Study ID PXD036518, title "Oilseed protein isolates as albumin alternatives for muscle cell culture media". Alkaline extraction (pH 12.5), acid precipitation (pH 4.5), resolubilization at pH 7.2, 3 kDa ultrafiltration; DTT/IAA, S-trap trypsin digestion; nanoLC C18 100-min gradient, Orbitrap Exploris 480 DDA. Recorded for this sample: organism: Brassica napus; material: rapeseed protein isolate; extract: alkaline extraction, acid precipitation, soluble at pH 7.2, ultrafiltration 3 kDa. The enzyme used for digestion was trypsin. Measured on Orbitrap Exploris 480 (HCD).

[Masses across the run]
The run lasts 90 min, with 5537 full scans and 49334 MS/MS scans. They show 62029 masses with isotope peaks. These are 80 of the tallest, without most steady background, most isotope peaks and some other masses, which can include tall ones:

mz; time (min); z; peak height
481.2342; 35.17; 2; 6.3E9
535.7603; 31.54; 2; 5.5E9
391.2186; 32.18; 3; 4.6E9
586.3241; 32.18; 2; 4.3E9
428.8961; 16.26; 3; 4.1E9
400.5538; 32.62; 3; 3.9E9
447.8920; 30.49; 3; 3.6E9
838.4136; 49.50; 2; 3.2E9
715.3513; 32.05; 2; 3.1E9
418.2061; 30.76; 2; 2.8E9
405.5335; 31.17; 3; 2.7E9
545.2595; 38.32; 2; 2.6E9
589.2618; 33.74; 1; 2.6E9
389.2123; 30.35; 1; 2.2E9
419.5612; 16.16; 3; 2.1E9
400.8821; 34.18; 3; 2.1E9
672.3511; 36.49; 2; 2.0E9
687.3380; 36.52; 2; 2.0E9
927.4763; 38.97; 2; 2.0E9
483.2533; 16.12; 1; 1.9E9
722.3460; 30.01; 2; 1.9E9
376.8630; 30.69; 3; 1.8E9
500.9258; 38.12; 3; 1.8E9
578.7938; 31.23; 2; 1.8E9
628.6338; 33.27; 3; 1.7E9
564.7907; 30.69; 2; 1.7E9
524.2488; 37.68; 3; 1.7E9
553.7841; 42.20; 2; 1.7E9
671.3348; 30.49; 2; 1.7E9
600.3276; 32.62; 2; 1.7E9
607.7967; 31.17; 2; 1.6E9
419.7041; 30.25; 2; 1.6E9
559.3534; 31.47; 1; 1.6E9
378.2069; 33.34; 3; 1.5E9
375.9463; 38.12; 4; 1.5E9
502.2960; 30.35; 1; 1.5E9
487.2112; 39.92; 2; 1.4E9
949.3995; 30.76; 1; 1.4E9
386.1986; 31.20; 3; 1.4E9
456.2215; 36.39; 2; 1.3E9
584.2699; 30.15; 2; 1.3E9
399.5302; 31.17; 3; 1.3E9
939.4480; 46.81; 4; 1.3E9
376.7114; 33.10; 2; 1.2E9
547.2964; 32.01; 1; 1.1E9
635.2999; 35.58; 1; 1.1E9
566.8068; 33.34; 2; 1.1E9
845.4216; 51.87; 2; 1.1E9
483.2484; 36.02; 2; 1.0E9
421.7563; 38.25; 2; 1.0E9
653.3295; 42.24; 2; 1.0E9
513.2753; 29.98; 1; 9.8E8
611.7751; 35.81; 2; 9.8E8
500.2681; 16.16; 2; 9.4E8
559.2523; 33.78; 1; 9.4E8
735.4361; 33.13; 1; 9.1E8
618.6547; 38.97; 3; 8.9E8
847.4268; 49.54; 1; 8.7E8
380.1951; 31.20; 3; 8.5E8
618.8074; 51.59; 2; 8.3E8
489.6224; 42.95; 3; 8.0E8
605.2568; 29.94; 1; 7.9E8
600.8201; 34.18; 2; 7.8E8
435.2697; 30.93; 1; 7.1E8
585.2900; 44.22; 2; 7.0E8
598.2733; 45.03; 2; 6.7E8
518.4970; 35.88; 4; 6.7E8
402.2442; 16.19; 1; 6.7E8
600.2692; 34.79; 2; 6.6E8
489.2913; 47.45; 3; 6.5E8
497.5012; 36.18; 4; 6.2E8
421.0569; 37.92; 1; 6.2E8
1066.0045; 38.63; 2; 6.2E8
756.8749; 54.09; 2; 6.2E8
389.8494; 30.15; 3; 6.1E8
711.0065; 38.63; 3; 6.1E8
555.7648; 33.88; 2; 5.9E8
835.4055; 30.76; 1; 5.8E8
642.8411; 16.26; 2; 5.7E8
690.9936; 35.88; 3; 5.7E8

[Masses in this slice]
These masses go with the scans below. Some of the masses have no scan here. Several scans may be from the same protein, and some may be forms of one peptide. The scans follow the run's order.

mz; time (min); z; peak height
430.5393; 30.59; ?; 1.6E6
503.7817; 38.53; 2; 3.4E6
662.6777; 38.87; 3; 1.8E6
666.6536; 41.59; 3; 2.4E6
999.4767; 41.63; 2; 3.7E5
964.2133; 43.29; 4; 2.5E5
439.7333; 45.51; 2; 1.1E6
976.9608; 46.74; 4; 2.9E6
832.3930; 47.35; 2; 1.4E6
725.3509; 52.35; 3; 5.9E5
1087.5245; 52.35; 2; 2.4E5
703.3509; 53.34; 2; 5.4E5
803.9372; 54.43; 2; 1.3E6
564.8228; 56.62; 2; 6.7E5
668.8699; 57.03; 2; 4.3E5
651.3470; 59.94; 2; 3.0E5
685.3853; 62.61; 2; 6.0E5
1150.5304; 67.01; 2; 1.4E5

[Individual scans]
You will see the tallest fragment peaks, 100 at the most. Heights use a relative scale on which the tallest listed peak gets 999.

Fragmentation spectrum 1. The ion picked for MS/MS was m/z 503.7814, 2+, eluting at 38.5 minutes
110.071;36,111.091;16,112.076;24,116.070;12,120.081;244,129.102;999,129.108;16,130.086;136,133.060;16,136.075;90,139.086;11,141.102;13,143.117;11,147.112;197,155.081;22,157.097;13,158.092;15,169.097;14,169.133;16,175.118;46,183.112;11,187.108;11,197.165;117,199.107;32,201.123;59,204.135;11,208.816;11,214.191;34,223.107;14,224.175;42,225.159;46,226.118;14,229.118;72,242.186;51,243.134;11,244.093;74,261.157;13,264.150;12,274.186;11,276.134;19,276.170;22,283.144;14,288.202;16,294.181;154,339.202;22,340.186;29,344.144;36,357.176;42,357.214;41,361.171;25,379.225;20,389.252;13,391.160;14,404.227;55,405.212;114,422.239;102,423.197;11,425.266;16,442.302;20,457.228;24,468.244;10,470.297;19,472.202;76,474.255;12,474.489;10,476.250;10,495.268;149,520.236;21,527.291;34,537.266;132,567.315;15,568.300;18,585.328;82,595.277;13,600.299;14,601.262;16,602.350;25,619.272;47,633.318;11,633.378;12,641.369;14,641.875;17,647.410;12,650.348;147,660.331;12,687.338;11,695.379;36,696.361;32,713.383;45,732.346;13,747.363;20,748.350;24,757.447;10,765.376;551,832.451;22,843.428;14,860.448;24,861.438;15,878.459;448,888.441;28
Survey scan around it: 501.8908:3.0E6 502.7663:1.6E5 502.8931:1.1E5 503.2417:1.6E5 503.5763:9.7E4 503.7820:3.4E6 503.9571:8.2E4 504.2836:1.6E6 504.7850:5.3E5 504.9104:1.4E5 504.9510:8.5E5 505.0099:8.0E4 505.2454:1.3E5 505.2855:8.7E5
Candidate peptides:
1) KLDIDQFK (prob. 0.99)
Protein: Uncharacterized protein (HID58_088654, A0ABQ7XWT5)
Interpreted peaks:
- 120.081: imm F
- 129.102: y1-H2O
- 130.086: y1-NH3
- 147.112: y1
- 201.123: internal LD-CO
- 214.191: a2
- 224.175: b2-H2O
- 225.159: b2-NH3
- 229.118: internal LD
- 242.186: b2
- 244.093: internal DQ
- 276.134: internal QF
- 276.170: y2-H2O
- 294.181: y2
- 339.202: b3-H2O
- 340.186: b3-NH3
- 344.144: internal DID
- 357.176: internal IDQ
- 357.214: b3
- 391.160: internal DQF
- 404.227: y3-H2O
- 405.212: y3-NH3
- 422.239: y3
- 442.302: a4
- 457.228: internal LDID
- 470.297: b4
- 472.202: internal DIDQ
- 495.268: prec-NH3++
- 520.236: y4-NH3
- 537.266: y4
- 567.315: b5-H2O
- 568.300: b5-NH3
- 585.328: b5
- 633.318: y5-NH3
- 650.348: y5
- 696.361: b6-NH3
- 713.383: b6
- 747.363: y6-H2O
- 748.350: y6-NH3
- 765.376: y6
- 832.451: a7
- 843.428: b7-NH3
- 860.448: b7
- 861.438: y7-NH3
- 878.459: y7

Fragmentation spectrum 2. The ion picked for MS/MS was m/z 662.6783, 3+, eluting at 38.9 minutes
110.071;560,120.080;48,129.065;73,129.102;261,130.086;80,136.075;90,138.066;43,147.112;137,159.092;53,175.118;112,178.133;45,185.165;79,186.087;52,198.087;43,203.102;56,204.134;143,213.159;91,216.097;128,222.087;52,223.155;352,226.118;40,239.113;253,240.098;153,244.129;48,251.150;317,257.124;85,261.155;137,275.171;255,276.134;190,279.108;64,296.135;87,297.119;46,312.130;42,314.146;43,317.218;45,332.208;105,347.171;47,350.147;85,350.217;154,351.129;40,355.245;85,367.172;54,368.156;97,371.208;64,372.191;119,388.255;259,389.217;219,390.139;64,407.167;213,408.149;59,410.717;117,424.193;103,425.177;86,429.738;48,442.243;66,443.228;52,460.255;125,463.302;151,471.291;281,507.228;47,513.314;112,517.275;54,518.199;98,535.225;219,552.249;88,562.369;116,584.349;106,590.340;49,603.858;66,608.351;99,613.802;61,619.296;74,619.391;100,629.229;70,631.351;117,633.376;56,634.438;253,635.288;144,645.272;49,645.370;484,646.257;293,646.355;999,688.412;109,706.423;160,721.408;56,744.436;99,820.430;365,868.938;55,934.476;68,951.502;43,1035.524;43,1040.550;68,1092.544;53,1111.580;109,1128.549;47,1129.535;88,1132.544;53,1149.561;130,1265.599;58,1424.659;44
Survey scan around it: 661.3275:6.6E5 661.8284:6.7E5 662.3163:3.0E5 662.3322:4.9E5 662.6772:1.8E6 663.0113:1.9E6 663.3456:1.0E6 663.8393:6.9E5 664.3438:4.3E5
Candidate peptides:
1) HIVLVGSMGGTNPDHPLNK (prob. 0.99)
Protein: RNB domain-containing protein (HID58_091998, A0ABQ7X042)
Interpreted peaks:
- 110.071: imm H
- 129.102: y1-H2O
- 130.086: y1-NH3
- 147.112: y1
- 198.087: internal GGT-H2O
- 216.097: internal GGT
- 223.155: a2
- 244.129: y2-NH3
- 251.150: b2
- 261.155: y2
- 332.208: b3-H2O
- 350.147: internal PDH
- 350.217: b3
- 410.717: y7++
- 463.302: b4
- 471.291: y4
- 562.369: b5
- 608.351: y5
- 619.391: b6
- 688.412: b7-H2O
- 706.423: b7
- 820.430: y7
- 934.476: y8
- 951.502: b10
- 1035.524: y9
- 1092.544: y10
- 1132.544: y11-NH3
- 1149.561: y11
- 1424.659: y14

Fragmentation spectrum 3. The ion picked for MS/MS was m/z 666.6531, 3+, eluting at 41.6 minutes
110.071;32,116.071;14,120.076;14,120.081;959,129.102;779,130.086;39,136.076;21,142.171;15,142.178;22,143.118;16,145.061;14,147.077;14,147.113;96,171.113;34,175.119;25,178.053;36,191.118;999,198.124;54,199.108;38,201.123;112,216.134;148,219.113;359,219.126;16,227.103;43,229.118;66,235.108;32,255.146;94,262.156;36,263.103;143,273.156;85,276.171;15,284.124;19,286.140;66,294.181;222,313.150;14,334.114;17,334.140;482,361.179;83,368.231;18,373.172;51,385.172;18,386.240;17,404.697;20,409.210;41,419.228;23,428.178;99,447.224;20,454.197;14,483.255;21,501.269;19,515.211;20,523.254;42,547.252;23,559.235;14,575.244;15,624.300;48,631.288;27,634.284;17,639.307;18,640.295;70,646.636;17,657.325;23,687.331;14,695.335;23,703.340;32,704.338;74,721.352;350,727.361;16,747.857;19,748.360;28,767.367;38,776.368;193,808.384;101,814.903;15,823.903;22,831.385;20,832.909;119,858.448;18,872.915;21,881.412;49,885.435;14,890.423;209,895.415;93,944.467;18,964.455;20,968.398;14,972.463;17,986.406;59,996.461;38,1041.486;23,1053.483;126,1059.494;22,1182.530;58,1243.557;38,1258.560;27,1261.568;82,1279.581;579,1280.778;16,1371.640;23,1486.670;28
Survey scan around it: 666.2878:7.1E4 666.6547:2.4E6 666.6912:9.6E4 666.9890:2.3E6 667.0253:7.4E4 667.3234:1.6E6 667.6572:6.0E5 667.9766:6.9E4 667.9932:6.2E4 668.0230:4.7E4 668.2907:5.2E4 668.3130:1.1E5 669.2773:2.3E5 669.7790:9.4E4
Candidate peptides:
1) AFDLGSKPEGTSSPTNDFK (prob. 0.99)
Protein: RNB domain-containing protein (HID58_091998, A0ABQ7X042)
Interpreted peaks:
- 120.081: imm F
- 129.102: y1-H2O
- 130.086: y1-NH3
- 143.118: internal LG-CO
- 145.061: internal GS
- 147.113: y1
- 171.113: internal LG
- 191.118: a2
- 198.124: internal SK-H2O
- 199.108: internal PT
- 201.123: internal DL-CO
- 216.134: internal SK
- 219.113: b2
- 227.103: internal PE
- 229.118: internal DL
- 235.108: internal FD-CO
- 255.146: internal GSK-H2O
- 263.103: internal FD
- 273.156: internal GSK
- 276.171: y2-H2O
- 284.124: internal PEG
- 286.140: internal DLG
- 294.181: y2
- 313.150: internal PTN
- 334.140: b3
- 361.179: y6++
- 373.172: internal DLGS
- 385.172: internal PEGT
- 386.240: internal LGSK
- 404.697: y7++
- 409.210: y3
- 419.228: a4
- 428.178: internal PTND
- 447.224: b4
- 523.254: y4
- 559.235: internal PEGTSS
- 575.244: internal PTNDF
- 624.300: y5
- 631.288: y12-H2O++
- 639.307: b13++
- 640.295: y12++
- 695.335: y13-H2O++
- 703.340: y6-H2O
- 704.338: y13++
- 721.352: y6
- 747.857: y14++
- 748.360: y14++ isotope
- 767.367: y15-H2O++
- 776.368: y15++
- 808.384: y7
- 823.903: y16-H2O++
- 832.909: y16++
- 881.412: y17-H2O++
- 890.423: y17++
- 895.415: y8
- 996.461: y9
- 1053.483: y10
- 1182.530: y11
- 1261.568: y12-H2O
- 1279.581: y12

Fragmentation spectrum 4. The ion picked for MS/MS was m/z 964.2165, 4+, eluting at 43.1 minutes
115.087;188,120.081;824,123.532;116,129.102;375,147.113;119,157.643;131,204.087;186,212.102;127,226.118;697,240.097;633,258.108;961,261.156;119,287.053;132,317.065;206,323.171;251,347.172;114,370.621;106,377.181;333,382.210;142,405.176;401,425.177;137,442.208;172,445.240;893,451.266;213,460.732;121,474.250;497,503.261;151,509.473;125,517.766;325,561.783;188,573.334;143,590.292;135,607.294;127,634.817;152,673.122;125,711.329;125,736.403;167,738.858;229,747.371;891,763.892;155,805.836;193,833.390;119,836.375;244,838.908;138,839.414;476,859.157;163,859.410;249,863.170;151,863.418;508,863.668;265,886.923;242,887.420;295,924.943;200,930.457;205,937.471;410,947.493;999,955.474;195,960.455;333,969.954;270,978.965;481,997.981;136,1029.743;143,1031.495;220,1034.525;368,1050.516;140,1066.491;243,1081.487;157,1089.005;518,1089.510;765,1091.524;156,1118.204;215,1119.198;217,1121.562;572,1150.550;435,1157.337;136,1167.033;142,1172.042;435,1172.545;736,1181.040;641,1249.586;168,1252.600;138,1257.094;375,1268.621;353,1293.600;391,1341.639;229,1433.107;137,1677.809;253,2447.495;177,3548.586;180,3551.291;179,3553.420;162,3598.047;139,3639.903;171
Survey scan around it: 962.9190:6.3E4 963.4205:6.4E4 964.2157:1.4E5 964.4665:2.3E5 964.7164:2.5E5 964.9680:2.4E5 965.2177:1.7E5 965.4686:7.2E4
Candidate peptides:
1) [Acetyl]-ASGFPPQKQETQPGVQHAMDPSPQFSSPNYKPSNK (prob. 0.90)
Protein: 3-oxoacyl-[acyl-carrier-protein] reductase (HID58_020109, A0ABQ8DEQ3)
Interpreted peaks:
- 120.081: imm F
- 129.102: y1-H2O
- 147.113: y1
- 212.102: internal PN
- 226.118: internal PQ
- 240.097: b3-H2O
- 258.108: b3
- 261.156: y2
- 323.171: internal PPQ
- 377.181: a4
- 382.210: internal QPGV
- 405.176: b4
- 445.240: y4
- 451.266: internal PPQK
- 474.250: y8++
- 503.261: internal PNYK
- 517.766: y9++
- 573.334: y5
- 607.294: b11++
- 634.817: y11++
- 711.329: y19+++
- 736.403: y6
- 738.858: y13-NH3++
- 747.371: y13++
- 839.414: y15++
- 930.457: b17++
- 947.493: y8
- 1031.495: b19++
- 1034.525: y9
- 1066.491: y19++
- 1089.005: b20++
- 1089.510: b20++ isotope
- 1118.204: y30+++
- 1121.562: y10
- 1150.550: y31+++
- 1172.042: b22-H2O++
- 1172.545: b22-NH3++
- 1181.040: b22++
- 1257.094: y23++
- 1268.621: y11
- 1293.600: b24++
- 1341.639: b12
- 1677.809: y15

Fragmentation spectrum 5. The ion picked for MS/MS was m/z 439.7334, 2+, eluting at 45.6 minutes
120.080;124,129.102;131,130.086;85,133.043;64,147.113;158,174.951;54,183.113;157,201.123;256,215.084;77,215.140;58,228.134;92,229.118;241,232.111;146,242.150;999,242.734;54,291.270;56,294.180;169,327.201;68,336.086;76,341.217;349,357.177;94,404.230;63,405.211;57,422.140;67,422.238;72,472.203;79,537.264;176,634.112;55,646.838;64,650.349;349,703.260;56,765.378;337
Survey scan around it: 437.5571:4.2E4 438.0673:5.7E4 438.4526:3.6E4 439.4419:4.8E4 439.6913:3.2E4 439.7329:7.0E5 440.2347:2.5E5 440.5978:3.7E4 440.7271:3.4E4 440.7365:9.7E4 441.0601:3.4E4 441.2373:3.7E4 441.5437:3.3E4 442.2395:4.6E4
Compared with scan 1, this peptide measures about 128.10 Da lighter. The peaks in common include that scan's y1, y2, y3, y4, y5 and y6. Shifted by that mass: that scan's b3 to 229.118 (b2 here).
Candidate peptides:
1) LDIDQFK (prob. 0.99)
Protein: Uncharacterized protein (HID58_088654, A0ABQ7XWT5)
Interpreted peaks:
- 120.080: imm F
- 129.102: y1-H2O
- 130.086: y1-NH3
- 147.113: y1
- 201.123: a2
- 229.118: b2
- 294.180: y2
- 357.177: internal IDQ
- 404.230: y3-H2O
- 405.211: y3-NH3
- 422.238: y3
- 472.203: internal DIDQ
- 537.264: y4
- 650.349: y5
- 765.378: y6

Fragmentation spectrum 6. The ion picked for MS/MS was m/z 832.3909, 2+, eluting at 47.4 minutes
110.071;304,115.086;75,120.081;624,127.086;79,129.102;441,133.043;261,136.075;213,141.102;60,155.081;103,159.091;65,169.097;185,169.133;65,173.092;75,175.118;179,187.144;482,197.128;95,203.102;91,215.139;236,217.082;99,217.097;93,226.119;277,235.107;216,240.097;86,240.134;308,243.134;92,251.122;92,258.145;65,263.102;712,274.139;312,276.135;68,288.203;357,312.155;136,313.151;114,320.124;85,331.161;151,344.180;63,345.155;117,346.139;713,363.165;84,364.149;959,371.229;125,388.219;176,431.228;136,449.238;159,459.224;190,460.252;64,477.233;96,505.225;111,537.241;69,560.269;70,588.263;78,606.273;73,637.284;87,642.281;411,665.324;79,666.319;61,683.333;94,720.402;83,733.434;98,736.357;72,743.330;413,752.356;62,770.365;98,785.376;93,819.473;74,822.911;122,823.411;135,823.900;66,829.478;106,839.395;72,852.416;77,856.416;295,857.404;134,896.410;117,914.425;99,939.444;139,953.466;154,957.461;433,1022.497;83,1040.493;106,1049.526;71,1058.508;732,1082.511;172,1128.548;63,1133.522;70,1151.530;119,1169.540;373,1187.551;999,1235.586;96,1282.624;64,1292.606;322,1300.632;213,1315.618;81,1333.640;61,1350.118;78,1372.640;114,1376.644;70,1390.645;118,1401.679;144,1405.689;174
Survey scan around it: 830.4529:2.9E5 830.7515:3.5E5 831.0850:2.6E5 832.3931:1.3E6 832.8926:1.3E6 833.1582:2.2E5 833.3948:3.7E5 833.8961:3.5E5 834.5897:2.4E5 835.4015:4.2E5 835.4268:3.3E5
Candidate peptides:
1) EEIGGEDDVFIGDIR (prob. 0.90)
Protein: RNB domain-containing protein (HID58_091998, A0ABQ7X042)
Interpreted peaks:
- 120.081: imm F
- 175.118: y1
- 288.203: y2
- 344.180: a3
- 460.252: y4
- 720.402: y6
- 819.473: y7
- 1049.526: y9
- 1235.586: y11
- 1292.606: y12
- 1405.689: y13

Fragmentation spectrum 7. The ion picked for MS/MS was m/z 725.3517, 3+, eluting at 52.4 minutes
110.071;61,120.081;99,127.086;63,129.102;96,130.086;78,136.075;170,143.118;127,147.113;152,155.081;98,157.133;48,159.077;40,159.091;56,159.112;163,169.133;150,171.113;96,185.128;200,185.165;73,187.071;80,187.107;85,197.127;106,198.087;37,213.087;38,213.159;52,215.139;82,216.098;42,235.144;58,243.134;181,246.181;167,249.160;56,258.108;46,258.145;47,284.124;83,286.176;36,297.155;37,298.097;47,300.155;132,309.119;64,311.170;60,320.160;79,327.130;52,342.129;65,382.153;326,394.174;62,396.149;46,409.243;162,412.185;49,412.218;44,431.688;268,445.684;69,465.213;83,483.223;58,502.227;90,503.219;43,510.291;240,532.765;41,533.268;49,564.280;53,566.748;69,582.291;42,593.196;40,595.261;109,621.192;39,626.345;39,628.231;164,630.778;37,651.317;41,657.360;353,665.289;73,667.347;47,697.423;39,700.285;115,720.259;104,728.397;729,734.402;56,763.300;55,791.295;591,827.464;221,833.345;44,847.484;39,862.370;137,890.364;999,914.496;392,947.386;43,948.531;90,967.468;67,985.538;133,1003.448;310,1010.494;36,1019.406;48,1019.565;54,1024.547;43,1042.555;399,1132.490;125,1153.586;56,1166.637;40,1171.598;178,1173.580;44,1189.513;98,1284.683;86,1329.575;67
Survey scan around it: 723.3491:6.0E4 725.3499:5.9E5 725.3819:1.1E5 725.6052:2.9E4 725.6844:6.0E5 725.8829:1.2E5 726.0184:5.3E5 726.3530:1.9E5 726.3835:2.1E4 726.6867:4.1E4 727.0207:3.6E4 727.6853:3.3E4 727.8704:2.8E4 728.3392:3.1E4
Candidate peptides:
1) AVC[Carbamidomethyl]HC[Carbamidomethyl]YVLEGASVAFTYVK (prob. 0.99)
Protein: 3-oxoacyl-[acyl-carrier-protein] reductase (HID58_020109, A0ABQ8DEQ3)
Interpreted peaks:
- 110.071: imm H
- 120.081: imm F
- 129.102: y1-H2O
- 130.086: y1-NH3
- 136.075: imm Y
- 143.118: a2
- 147.113: y1
- 159.077: internal AS
- 159.112: internal SV-CO
- 171.113: b2
- 185.165: internal VL-CO
- 187.071: internal EG
- 187.107: internal SV
- 198.087: internal GAS-H2O
- 213.159: internal VL
- 215.139: internal LE-CO
- 216.098: internal GAS
- 243.134: internal LE
- 246.181: y2
- 258.108: internal EGA
- 258.145: internal ASV
- 298.097: internal C[Carbamidomethyl]H
- 300.155: internal LEG
- 320.160: internal AFT
- 394.174: internal FTY-H2O
- 396.149: b6++
- 409.243: y3
- 412.185: internal FTY
- 445.684: b7++
- 483.223: internal AFTY
- 502.227: b8++
- 510.291: y4
- 566.748: b9++
- 595.261: b10++
- 621.192: internal C[Carbamidomethyl]HC[Carbamidomethyl]Y
- 628.231: b5
- 630.778: b11++
- 657.360: y5
- 665.289: b12-H2O++
- 728.397: y6
- 763.300: a6
- 791.295: b6
- 827.464: y7
- 862.370: a7
- 890.364: b7
- 914.496: y8
- 985.538: y9
- 1003.448: b8
- 1024.547: y10-H2O
- 1042.555: y10
- 1132.490: b9
- 1153.586: y11-H2O
- 1171.598: y11
- 1189.513: b10
- 1284.683: y12
- 1329.575: b12-H2O

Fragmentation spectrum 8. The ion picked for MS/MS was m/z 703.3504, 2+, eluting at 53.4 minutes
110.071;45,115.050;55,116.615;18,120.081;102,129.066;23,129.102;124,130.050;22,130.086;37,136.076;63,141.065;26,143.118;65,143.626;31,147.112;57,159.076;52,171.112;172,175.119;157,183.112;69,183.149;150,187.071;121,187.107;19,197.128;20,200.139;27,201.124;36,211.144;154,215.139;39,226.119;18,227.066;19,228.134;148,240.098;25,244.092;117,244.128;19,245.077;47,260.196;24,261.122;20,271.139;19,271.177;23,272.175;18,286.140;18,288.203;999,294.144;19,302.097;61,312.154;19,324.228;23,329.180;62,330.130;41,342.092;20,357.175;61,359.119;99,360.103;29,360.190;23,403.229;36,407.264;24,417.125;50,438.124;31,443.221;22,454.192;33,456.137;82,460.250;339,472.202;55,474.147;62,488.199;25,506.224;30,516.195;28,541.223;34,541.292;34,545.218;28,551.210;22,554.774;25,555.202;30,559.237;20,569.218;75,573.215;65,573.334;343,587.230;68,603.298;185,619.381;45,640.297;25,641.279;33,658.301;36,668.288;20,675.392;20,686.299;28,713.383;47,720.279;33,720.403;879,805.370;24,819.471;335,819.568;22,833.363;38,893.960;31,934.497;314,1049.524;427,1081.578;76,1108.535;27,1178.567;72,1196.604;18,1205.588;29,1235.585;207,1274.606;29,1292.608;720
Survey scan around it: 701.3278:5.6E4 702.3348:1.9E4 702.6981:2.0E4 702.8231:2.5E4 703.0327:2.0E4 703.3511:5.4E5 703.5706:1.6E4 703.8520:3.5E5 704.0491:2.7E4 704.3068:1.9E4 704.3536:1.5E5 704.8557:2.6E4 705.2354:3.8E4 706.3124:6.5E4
Relative to scan 6, this peptide measures about 258.08 Da lighter. Recurring here: that scan's y1, y2, y4, y6, y7, y9, y11 and y12.
Candidate peptides:
1) IGGEDDVFIGDIR (prob. 0.99)
Protein: RNB domain-containing protein (HID58_091998, A0ABQ7X042)
Interpreted peaks:
- 115.050: internal GG
- 120.081: imm F
- 143.118: a2
- 159.076: internal GE-CO
- 171.112: b2
- 175.119: y1
- 187.071: internal GE
- 200.139: a3
- 227.066: internal ED-H2O
- 228.134: b3
- 244.092: internal GGE
- 245.077: internal ED
- 271.177: y2-NH3
- 286.140: internal IGD
- 288.203: y2
- 302.097: internal GED
- 329.180: a4
- 330.130: internal DDV
- 342.092: internal EDD-H2O
- 357.175: b4
- 359.119: internal GGED
- 360.103: internal EDD
- 403.229: y3
- 417.125: internal GEDD
- 443.221: y4-NH3
- 454.192: b5-H2O
- 460.250: y4
- 472.202: b5
- 559.237: a6
- 569.218: b6-H2O
- 573.334: y5
- 587.230: b6
- 658.301: a7
- 668.288: b7-H2O
- 686.299: b7
- 720.403: y6
- 805.370: a8
- 819.471: y7
- 833.363: b8
- 934.497: y8
- 1049.524: y9
- 1178.567: y10
- 1235.585: y11
- 1274.606: y12-H2O
- 1292.608: y12

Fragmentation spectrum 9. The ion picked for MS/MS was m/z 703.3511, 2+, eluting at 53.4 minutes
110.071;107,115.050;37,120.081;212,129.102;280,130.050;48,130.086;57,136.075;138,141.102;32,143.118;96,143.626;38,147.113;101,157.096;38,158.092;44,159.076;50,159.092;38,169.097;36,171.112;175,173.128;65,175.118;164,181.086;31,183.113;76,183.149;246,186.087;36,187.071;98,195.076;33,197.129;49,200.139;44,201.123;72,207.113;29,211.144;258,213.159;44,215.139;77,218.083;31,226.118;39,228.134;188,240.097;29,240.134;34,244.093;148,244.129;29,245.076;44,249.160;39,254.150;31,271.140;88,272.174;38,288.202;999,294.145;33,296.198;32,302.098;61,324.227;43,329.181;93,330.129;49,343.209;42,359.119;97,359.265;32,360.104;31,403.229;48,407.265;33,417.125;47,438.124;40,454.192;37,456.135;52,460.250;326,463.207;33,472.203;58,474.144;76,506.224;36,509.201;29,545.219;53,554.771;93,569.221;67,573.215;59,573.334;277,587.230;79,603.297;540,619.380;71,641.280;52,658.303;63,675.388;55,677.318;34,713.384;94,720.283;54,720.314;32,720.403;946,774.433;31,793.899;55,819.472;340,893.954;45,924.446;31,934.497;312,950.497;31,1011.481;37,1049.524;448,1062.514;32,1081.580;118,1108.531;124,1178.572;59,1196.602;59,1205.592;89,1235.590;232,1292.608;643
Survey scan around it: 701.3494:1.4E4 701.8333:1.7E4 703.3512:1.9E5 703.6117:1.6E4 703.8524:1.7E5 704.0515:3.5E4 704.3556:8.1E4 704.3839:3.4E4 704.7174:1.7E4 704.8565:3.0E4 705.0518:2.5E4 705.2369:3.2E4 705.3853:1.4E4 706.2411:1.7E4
The same precursor as scan 8 and at about the same time. The peaks in common include scan 8's y5, y6, y7, y8, y9, y10, y11 and y12.
Candidate peptides:
1) IGGEDDVFIGDIR (prob. 0.99)
Protein: RNB domain-containing protein (HID58_091998, A0ABQ7X042)
Interpreted peaks:
- 115.050: internal GG
- 120.081: imm F
- 143.118: a2
- 158.092: y1-NH3
- 159.076: internal GE-CO
- 171.112: b2
- 175.118: y1
- 187.071: internal GE
- 200.139: a3
- 228.134: b3
- 244.093: internal GGE
- 245.076: internal ED
- 288.202: y2
- 302.098: internal GED
- 330.129: internal DDV
- 359.119: internal GGED
- 360.104: internal EDD
- 403.229: y3
- 417.125: internal GEDD
- 454.192: b5-H2O
- 460.250: y4
- 472.203: b5
- 569.221: b6-H2O
- 573.334: y5
- 587.230: b6
- 720.403: y6
- 819.472: y7
- 934.497: y8
- 1049.524: y9
- 1178.572: y10
- 1235.590: y11
- 1292.608: y12

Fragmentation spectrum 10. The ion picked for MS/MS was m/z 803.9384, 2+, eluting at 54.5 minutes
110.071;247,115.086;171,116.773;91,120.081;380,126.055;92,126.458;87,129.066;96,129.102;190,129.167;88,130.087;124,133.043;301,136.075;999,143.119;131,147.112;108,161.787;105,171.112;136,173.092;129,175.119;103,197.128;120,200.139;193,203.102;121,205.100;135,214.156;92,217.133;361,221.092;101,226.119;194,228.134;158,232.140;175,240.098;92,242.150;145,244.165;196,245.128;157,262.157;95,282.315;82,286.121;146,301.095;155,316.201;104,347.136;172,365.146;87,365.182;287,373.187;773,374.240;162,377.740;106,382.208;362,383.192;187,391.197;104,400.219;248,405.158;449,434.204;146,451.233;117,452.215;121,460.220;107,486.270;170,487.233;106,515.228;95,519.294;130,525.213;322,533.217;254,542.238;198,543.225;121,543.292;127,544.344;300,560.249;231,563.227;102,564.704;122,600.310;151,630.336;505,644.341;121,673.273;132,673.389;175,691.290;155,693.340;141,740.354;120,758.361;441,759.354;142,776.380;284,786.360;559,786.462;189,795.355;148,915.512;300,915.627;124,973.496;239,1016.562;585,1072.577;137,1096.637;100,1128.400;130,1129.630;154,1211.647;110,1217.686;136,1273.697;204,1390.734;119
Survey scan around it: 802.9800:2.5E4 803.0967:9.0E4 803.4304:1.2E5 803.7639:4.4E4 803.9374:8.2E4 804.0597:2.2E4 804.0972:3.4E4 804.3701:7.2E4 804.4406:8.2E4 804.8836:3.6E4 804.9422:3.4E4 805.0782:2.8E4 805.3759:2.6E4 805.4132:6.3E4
Candidate peptides:
1) IGYGSITELEGIQVK (prob. 0.99)
Protein: Uncharacterized protein (HID58_088654, A0ABQ7XWT5)
Interpreted peaks:
- 129.102: y1-H2O
- 130.087: y1-NH3
- 136.075: imm Y
- 143.119: a2
- 147.112: y1
- 171.112: b2
- 365.146: internal GYGS
- 373.187: b4-H2O
- 374.240: y3
- 391.197: b4
- 460.220: b5-H2O
- 544.344: y5
- 673.389: y6
- 786.462: y7
- 915.512: y8
- 1016.562: y9
- 1129.630: y10
- 1273.697: y12

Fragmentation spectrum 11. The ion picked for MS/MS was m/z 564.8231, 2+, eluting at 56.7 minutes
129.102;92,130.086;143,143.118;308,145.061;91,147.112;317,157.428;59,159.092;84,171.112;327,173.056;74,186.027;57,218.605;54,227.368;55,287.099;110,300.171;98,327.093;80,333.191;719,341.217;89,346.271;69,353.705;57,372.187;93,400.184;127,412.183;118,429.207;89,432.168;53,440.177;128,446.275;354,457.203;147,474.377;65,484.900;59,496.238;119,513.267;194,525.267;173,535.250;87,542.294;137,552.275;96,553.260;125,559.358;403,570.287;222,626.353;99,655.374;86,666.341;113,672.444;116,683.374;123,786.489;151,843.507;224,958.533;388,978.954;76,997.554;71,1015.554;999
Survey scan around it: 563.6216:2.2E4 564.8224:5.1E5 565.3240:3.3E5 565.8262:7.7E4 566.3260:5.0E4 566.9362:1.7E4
Candidate peptides:
1) LGN[Deamidated]GNILIWK (prob. 0.99)
Protein: RNB domain-containing protein (HID58_091998, A0ABQ7X042)
Interpreted peaks:
- 129.102: y1-H2O
- 130.086: y1-NH3
- 143.118: a2
- 145.061: internal GN[Deamidated]-CO
- 147.112: y1
- 159.092: imm W
- 171.112: b2
- 173.056: internal GN[Deamidated]
- 287.099: internal N[Deamidated]GN
- 300.171: internal IW
- 333.191: y2
- 341.217: internal NIL
- 400.184: internal N[Deamidated]GNI
- 429.207: a5
- 440.177: b5-NH3
- 446.275: y3
- 457.203: b5
- 542.294: a6
- 552.275: b6-H2O
- 553.260: b6-NH3
- 559.358: y4
- 570.287: b6
- 655.374: a7
- 666.341: b7-NH3
- 672.444: y5
- 683.374: b7
- 786.489: y6
- 843.507: y7
- 958.533: y8
- 1015.554: y9

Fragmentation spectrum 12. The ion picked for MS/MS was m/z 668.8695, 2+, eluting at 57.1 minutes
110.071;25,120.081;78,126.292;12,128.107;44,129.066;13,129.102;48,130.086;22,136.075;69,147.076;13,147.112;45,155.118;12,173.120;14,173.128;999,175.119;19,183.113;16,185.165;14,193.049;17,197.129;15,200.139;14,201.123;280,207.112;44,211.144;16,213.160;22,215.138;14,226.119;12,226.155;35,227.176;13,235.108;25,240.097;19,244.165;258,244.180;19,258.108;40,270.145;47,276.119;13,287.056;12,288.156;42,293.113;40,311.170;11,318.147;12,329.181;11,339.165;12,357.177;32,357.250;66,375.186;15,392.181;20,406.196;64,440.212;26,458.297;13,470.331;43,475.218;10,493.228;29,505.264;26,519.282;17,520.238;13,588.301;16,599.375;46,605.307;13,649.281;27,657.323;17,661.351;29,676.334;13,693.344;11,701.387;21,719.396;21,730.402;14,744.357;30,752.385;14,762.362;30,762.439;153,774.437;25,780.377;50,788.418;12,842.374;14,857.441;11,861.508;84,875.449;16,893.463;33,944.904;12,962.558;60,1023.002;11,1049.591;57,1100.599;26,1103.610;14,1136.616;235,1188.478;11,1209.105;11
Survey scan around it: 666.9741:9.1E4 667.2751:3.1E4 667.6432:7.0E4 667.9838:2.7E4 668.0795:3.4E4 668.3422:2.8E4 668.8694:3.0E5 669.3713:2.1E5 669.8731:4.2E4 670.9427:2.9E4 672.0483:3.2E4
Candidate peptides:
1) SISSTVYELLPK (prob. 0.99)
Protein: Uncharacterized protein (HID58_088654, A0ABQ7XWT5)
Interpreted peaks:
- 129.102: y1-H2O
- 130.086: y1-NH3
- 136.075: imm Y
- 147.112: y1
- 173.128: a2
- 183.113: b2-H2O
- 201.123: b2
- 211.144: internal LP
- 226.155: y2-H2O
- 227.176: internal LL
- 244.165: y2
- 258.108: internal SST-H2O
- 270.145: b3-H2O
- 276.119: internal SST
- 288.156: b3
- 293.113: internal YE
- 357.177: b4-H2O
- 357.250: y3
- 375.186: b4
- 392.181: internal VYE
- 406.196: internal YEL
- 470.331: y4
- 493.228: internal TVYE
- 505.264: internal VYEL
- 519.282: internal YELL
- 599.375: y5
- 762.439: y6
- 861.508: y7
- 962.558: y8
- 1049.591: y9
- 1136.616: y10

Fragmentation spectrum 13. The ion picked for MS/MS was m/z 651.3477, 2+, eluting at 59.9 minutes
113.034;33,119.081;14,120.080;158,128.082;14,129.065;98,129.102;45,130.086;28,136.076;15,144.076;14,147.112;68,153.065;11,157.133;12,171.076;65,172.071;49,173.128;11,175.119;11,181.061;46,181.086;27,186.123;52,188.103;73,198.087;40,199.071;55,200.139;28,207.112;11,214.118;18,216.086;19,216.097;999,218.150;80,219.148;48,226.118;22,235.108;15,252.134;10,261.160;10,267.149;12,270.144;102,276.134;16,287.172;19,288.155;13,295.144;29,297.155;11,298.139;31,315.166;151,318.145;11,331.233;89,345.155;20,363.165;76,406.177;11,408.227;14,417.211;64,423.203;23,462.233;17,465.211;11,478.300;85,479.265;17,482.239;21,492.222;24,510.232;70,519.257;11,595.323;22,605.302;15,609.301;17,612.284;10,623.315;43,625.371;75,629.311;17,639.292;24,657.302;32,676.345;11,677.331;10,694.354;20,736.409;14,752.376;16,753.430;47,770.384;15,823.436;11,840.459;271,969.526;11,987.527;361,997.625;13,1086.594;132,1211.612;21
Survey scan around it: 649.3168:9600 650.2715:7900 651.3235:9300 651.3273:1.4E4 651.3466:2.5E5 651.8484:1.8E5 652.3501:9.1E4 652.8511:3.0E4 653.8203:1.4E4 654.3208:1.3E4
Candidate peptides:
1) TNVFSQFFLAK (prob. 0.99)
Protein: a variant or close relative of 3-oxoacyl-[acyl-carrier-protein] reductase (HID58_020109, A0ABQ8DEQ3)
Interpreted peaks:
- 120.080: imm F
- 129.102: y1-H2O
- 130.086: y1-NH3
- 147.112: y1
- 186.123: internal NV-CO
- 188.103: a2
- 198.087: b2-H2O
- 199.071: b2-NH3
- 200.139: y2-H2O
- 207.112: internal FS-CO
- 214.118: internal NV
- 216.097: b2
- 218.150: y2
- 235.108: internal FS
- 261.160: internal FL
- 267.149: internal FF-CO
- 276.134: internal QF
- 287.172: a3
- 295.144: internal FF
- 297.155: b3-H2O
- 298.139: b3-NH3
- 315.166: b3
- 331.233: y3
- 345.155: internal FSQ-H2O
- 363.165: internal FSQ
- 408.227: internal FFL
- 423.203: internal QFF
- 462.233: b4
- 478.300: y4
- 479.265: internal FFLA
- 510.232: internal FSQF
- 625.371: y5
- 753.430: y6
- 823.436: y7-NH3
- 840.459: y7
- 987.527: y8
- 1086.594: y9

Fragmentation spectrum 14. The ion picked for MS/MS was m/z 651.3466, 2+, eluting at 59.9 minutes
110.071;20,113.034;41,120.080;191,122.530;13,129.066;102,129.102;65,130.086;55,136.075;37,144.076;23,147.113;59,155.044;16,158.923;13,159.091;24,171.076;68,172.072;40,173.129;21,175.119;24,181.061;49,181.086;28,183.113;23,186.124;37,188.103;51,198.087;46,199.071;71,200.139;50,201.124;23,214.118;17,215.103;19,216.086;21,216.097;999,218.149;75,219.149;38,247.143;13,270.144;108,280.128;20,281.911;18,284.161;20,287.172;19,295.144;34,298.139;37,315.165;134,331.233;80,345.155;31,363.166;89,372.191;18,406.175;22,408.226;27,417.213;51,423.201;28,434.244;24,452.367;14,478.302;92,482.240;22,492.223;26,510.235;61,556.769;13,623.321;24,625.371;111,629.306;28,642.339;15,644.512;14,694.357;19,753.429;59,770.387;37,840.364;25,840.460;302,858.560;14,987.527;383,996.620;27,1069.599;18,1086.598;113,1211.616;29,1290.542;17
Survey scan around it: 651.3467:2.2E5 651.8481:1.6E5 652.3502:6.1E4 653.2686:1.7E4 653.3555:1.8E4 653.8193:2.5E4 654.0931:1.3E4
The same precursor as scan 13 and at about the same time. Recurring here: that scan's y2, y3, y4, y5, y6, y7, y8 and y9.
Candidate peptides:
1) TNVFSQFFLAK (prob. 0.99)
Protein: a variant or close relative of 3-oxoacyl-[acyl-carrier-protein] reductase (HID58_020109, A0ABQ8DEQ3)
Interpreted peaks:
- 120.080: imm F
- 129.102: y1-H2O
- 130.086: y1-NH3
- 147.113: y1
- 186.124: internal NV-CO
- 188.103: a2
- 198.087: b2-H2O
- 199.071: b2-NH3
- 200.139: y2-H2O
- 201.124: y2-NH3
- 214.118: internal NV
- 216.097: b2
- 218.149: y2
- 219.149: internal VF-CO
- 247.143: internal VF
- 287.172: a3
- 295.144: internal FF
- 298.139: b3-NH3
- 315.165: b3
- 331.233: y3
- 345.155: internal FSQ-H2O
- 363.166: internal FSQ
- 408.226: internal FFL
- 423.201: internal QFF
- 478.302: y4
- 510.235: internal FSQF
- 625.371: y5
- 642.339: prec-H2O++
- 753.429: y6
- 840.460: y7
- 987.527: y8
- 1086.598: y9

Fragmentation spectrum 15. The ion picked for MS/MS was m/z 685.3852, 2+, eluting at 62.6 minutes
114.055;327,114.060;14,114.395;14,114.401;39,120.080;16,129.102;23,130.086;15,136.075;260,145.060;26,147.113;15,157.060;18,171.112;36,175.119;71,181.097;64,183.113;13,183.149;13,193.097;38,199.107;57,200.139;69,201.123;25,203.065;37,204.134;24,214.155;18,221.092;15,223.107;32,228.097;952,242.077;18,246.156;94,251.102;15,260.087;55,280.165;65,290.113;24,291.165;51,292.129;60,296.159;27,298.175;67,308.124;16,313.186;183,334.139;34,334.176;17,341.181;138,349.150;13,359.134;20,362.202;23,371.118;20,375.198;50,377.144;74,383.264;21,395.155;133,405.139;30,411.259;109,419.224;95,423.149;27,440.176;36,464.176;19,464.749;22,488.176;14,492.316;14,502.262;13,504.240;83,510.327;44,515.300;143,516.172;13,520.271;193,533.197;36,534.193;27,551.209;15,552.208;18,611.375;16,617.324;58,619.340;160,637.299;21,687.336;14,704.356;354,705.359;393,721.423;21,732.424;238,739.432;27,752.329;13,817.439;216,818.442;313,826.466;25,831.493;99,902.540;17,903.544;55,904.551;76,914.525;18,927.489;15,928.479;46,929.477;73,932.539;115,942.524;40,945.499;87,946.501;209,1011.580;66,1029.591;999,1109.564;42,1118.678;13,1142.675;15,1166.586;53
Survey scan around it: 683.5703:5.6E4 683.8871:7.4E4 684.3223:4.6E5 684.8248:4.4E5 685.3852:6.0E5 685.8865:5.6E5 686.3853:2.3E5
Candidate peptides:
1) [Acetyl]-ANLPTVLVTGASGK (prob. 0.99)
Protein: RNB domain-containing protein (HID58_091998, A0ABQ7X042)
Interpreted peaks:
- 114.055: b1
- 129.102: y1-H2O
- 130.086: y1-NH3
- 145.060: internal SG
- 147.113: y1
- 171.112: internal PT-CO
- 181.097: internal PT-H2O
- 183.113: internal TV-H2O
- 199.107: internal PT
- 201.123: internal TV
- 204.134: y2
- 228.097: b2
- 280.165: internal PTV-H2O
- 291.165: y3
- 298.175: internal PTV
- 313.186: a3
- 341.181: b3
- 362.202: y4
- 411.259: internal LPTV
- 419.224: y5
- 502.262: y6-H2O
- 510.327: internal PTVLV
- 515.300: y11++
- 520.271: y6
- 611.375: internal PTVLVT
- 619.340: y7
- 732.424: y8
- 831.493: y9
- 914.525: y10-H2O
- 932.539: y10
- 1011.580: y11-H2O
- 1029.591: y11
- 1142.675: y12

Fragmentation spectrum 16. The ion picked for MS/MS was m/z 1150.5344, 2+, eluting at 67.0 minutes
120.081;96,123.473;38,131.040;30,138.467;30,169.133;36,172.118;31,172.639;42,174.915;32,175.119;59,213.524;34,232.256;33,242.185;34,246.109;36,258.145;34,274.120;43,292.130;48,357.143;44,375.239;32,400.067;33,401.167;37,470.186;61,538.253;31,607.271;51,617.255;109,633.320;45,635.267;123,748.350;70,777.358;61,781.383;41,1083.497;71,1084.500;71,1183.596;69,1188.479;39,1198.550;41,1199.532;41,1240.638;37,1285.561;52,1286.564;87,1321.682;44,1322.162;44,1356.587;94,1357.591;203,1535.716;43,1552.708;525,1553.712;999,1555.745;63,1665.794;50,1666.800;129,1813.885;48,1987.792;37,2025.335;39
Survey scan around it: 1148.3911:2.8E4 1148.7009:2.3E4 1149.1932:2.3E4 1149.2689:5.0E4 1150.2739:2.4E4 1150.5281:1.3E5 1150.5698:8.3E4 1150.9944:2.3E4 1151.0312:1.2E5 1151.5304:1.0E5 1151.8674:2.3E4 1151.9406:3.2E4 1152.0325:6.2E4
Candidate peptides:
1) DDIGSFLPVASDSTDFEESLR (prob. 0.90)
Protein: hypothetical protein (DARMORV10_A10P32120.1, A0A817BHU1)
Interpreted peaks:
- 120.081: imm F
- 175.119: y1
- 258.145: internal IGS
- 274.120: internal GSF-H2O
- 292.130: internal GSF
- 375.239: y3
- 401.167: b4
- 470.186: b5-H2O
- 607.271: a6
- 617.255: b6-H2O
- 633.320: y5
- 635.267: b6
- 748.350: b7
- 1083.497: y9
- 1084.500: y20-NH3++
- 1285.561: y11
- 1356.587: y12
- 1552.708: y14
- 1665.794: y15

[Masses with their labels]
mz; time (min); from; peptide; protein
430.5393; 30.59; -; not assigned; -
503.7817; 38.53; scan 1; KLDIDQFK; Uncharacterized protein (A0ABQ7XWT5)
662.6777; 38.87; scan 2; HIVLVGSMGGTNPDHPLNK; RNB domain-containing protein (A0ABQ7X042)
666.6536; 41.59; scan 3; AFDLGSKPEGTSSPTNDFK; RNB domain-containing protein (A0ABQ7X042)
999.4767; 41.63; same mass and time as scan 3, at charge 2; AFDLGSKPEGTSSPTNDFK; RNB domain-containing protein (A0ABQ7X042)
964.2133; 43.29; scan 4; [Acetyl]-ASGFPPQKQETQPGVQHAMDPSPQFSSPNYKPSNK; 3-oxoacyl-[acyl-carrier-protein] reductase (A0ABQ8DEQ3)
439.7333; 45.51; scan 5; LDIDQFK; Uncharacterized protein (A0ABQ7XWT5)
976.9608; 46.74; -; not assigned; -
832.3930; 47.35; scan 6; EEIGGEDDVFIGDIR; RNB domain-containing protein (A0ABQ7X042)
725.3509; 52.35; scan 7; AVC[Carbamidomethyl]HC[Carbamidomethyl]YVLEGASVAFTYVK; 3-oxoacyl-[acyl-carrier-protein] reductase (A0ABQ8DEQ3)
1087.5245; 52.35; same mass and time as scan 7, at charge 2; AVC[Carbamidomethyl]HC[Carbamidomethyl]YVLEGASVAFTYVK; 3-oxoacyl-[acyl-carrier-protein] reductase (A0ABQ8DEQ3)
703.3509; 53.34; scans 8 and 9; IGGEDDVFIGDIR; RNB domain-containing protein (A0ABQ7X042)
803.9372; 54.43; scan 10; IGYGSITELEGIQVK; Uncharacterized protein (A0ABQ7XWT5)
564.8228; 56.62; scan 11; LGN[Deamidated]GNILIWK; RNB domain-containing protein (A0ABQ7X042)
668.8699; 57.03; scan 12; SISSTVYELLPK; Uncharacterized protein (A0ABQ7XWT5)
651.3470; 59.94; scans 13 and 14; TNVFSQFFLAK; a variant or close relative of 3-oxoacyl-[acyl-carrier-protein] reductase (A0ABQ8DEQ3)
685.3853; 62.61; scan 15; [Acetyl]-ANLPTVLVTGASGK; RNB domain-containing protein (A0ABQ7X042)
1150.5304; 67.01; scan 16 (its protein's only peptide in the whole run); DDIGSFLPVASDSTDFEESLR; hypothetical protein (A0A817BHU1) (rests on one peptide)

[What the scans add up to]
- Scans 1, 5, 10 and 12: 4 peptides of Uncharacterized protein (HID58_088654, A0ABQ7XWT5). These scans cover residues 71-82, 131-145 and 176-183 of its 455 residues.
- Scans 2, 3, 6, 8, 9, 11 and 15: 6 peptides of RNB domain-containing protein (HID58_091998, A0ABQ7X042). These scans cover residues 9-22, 51-65, 134-162 and 232-250 of its 1066 residues.
- Scans 4, 7, 13 and 14: 3 peptides of 3-oxoacyl-[acyl-carrier-protein] reductase (HID58_020109, A0ABQ8DEQ3) or of its close relatives.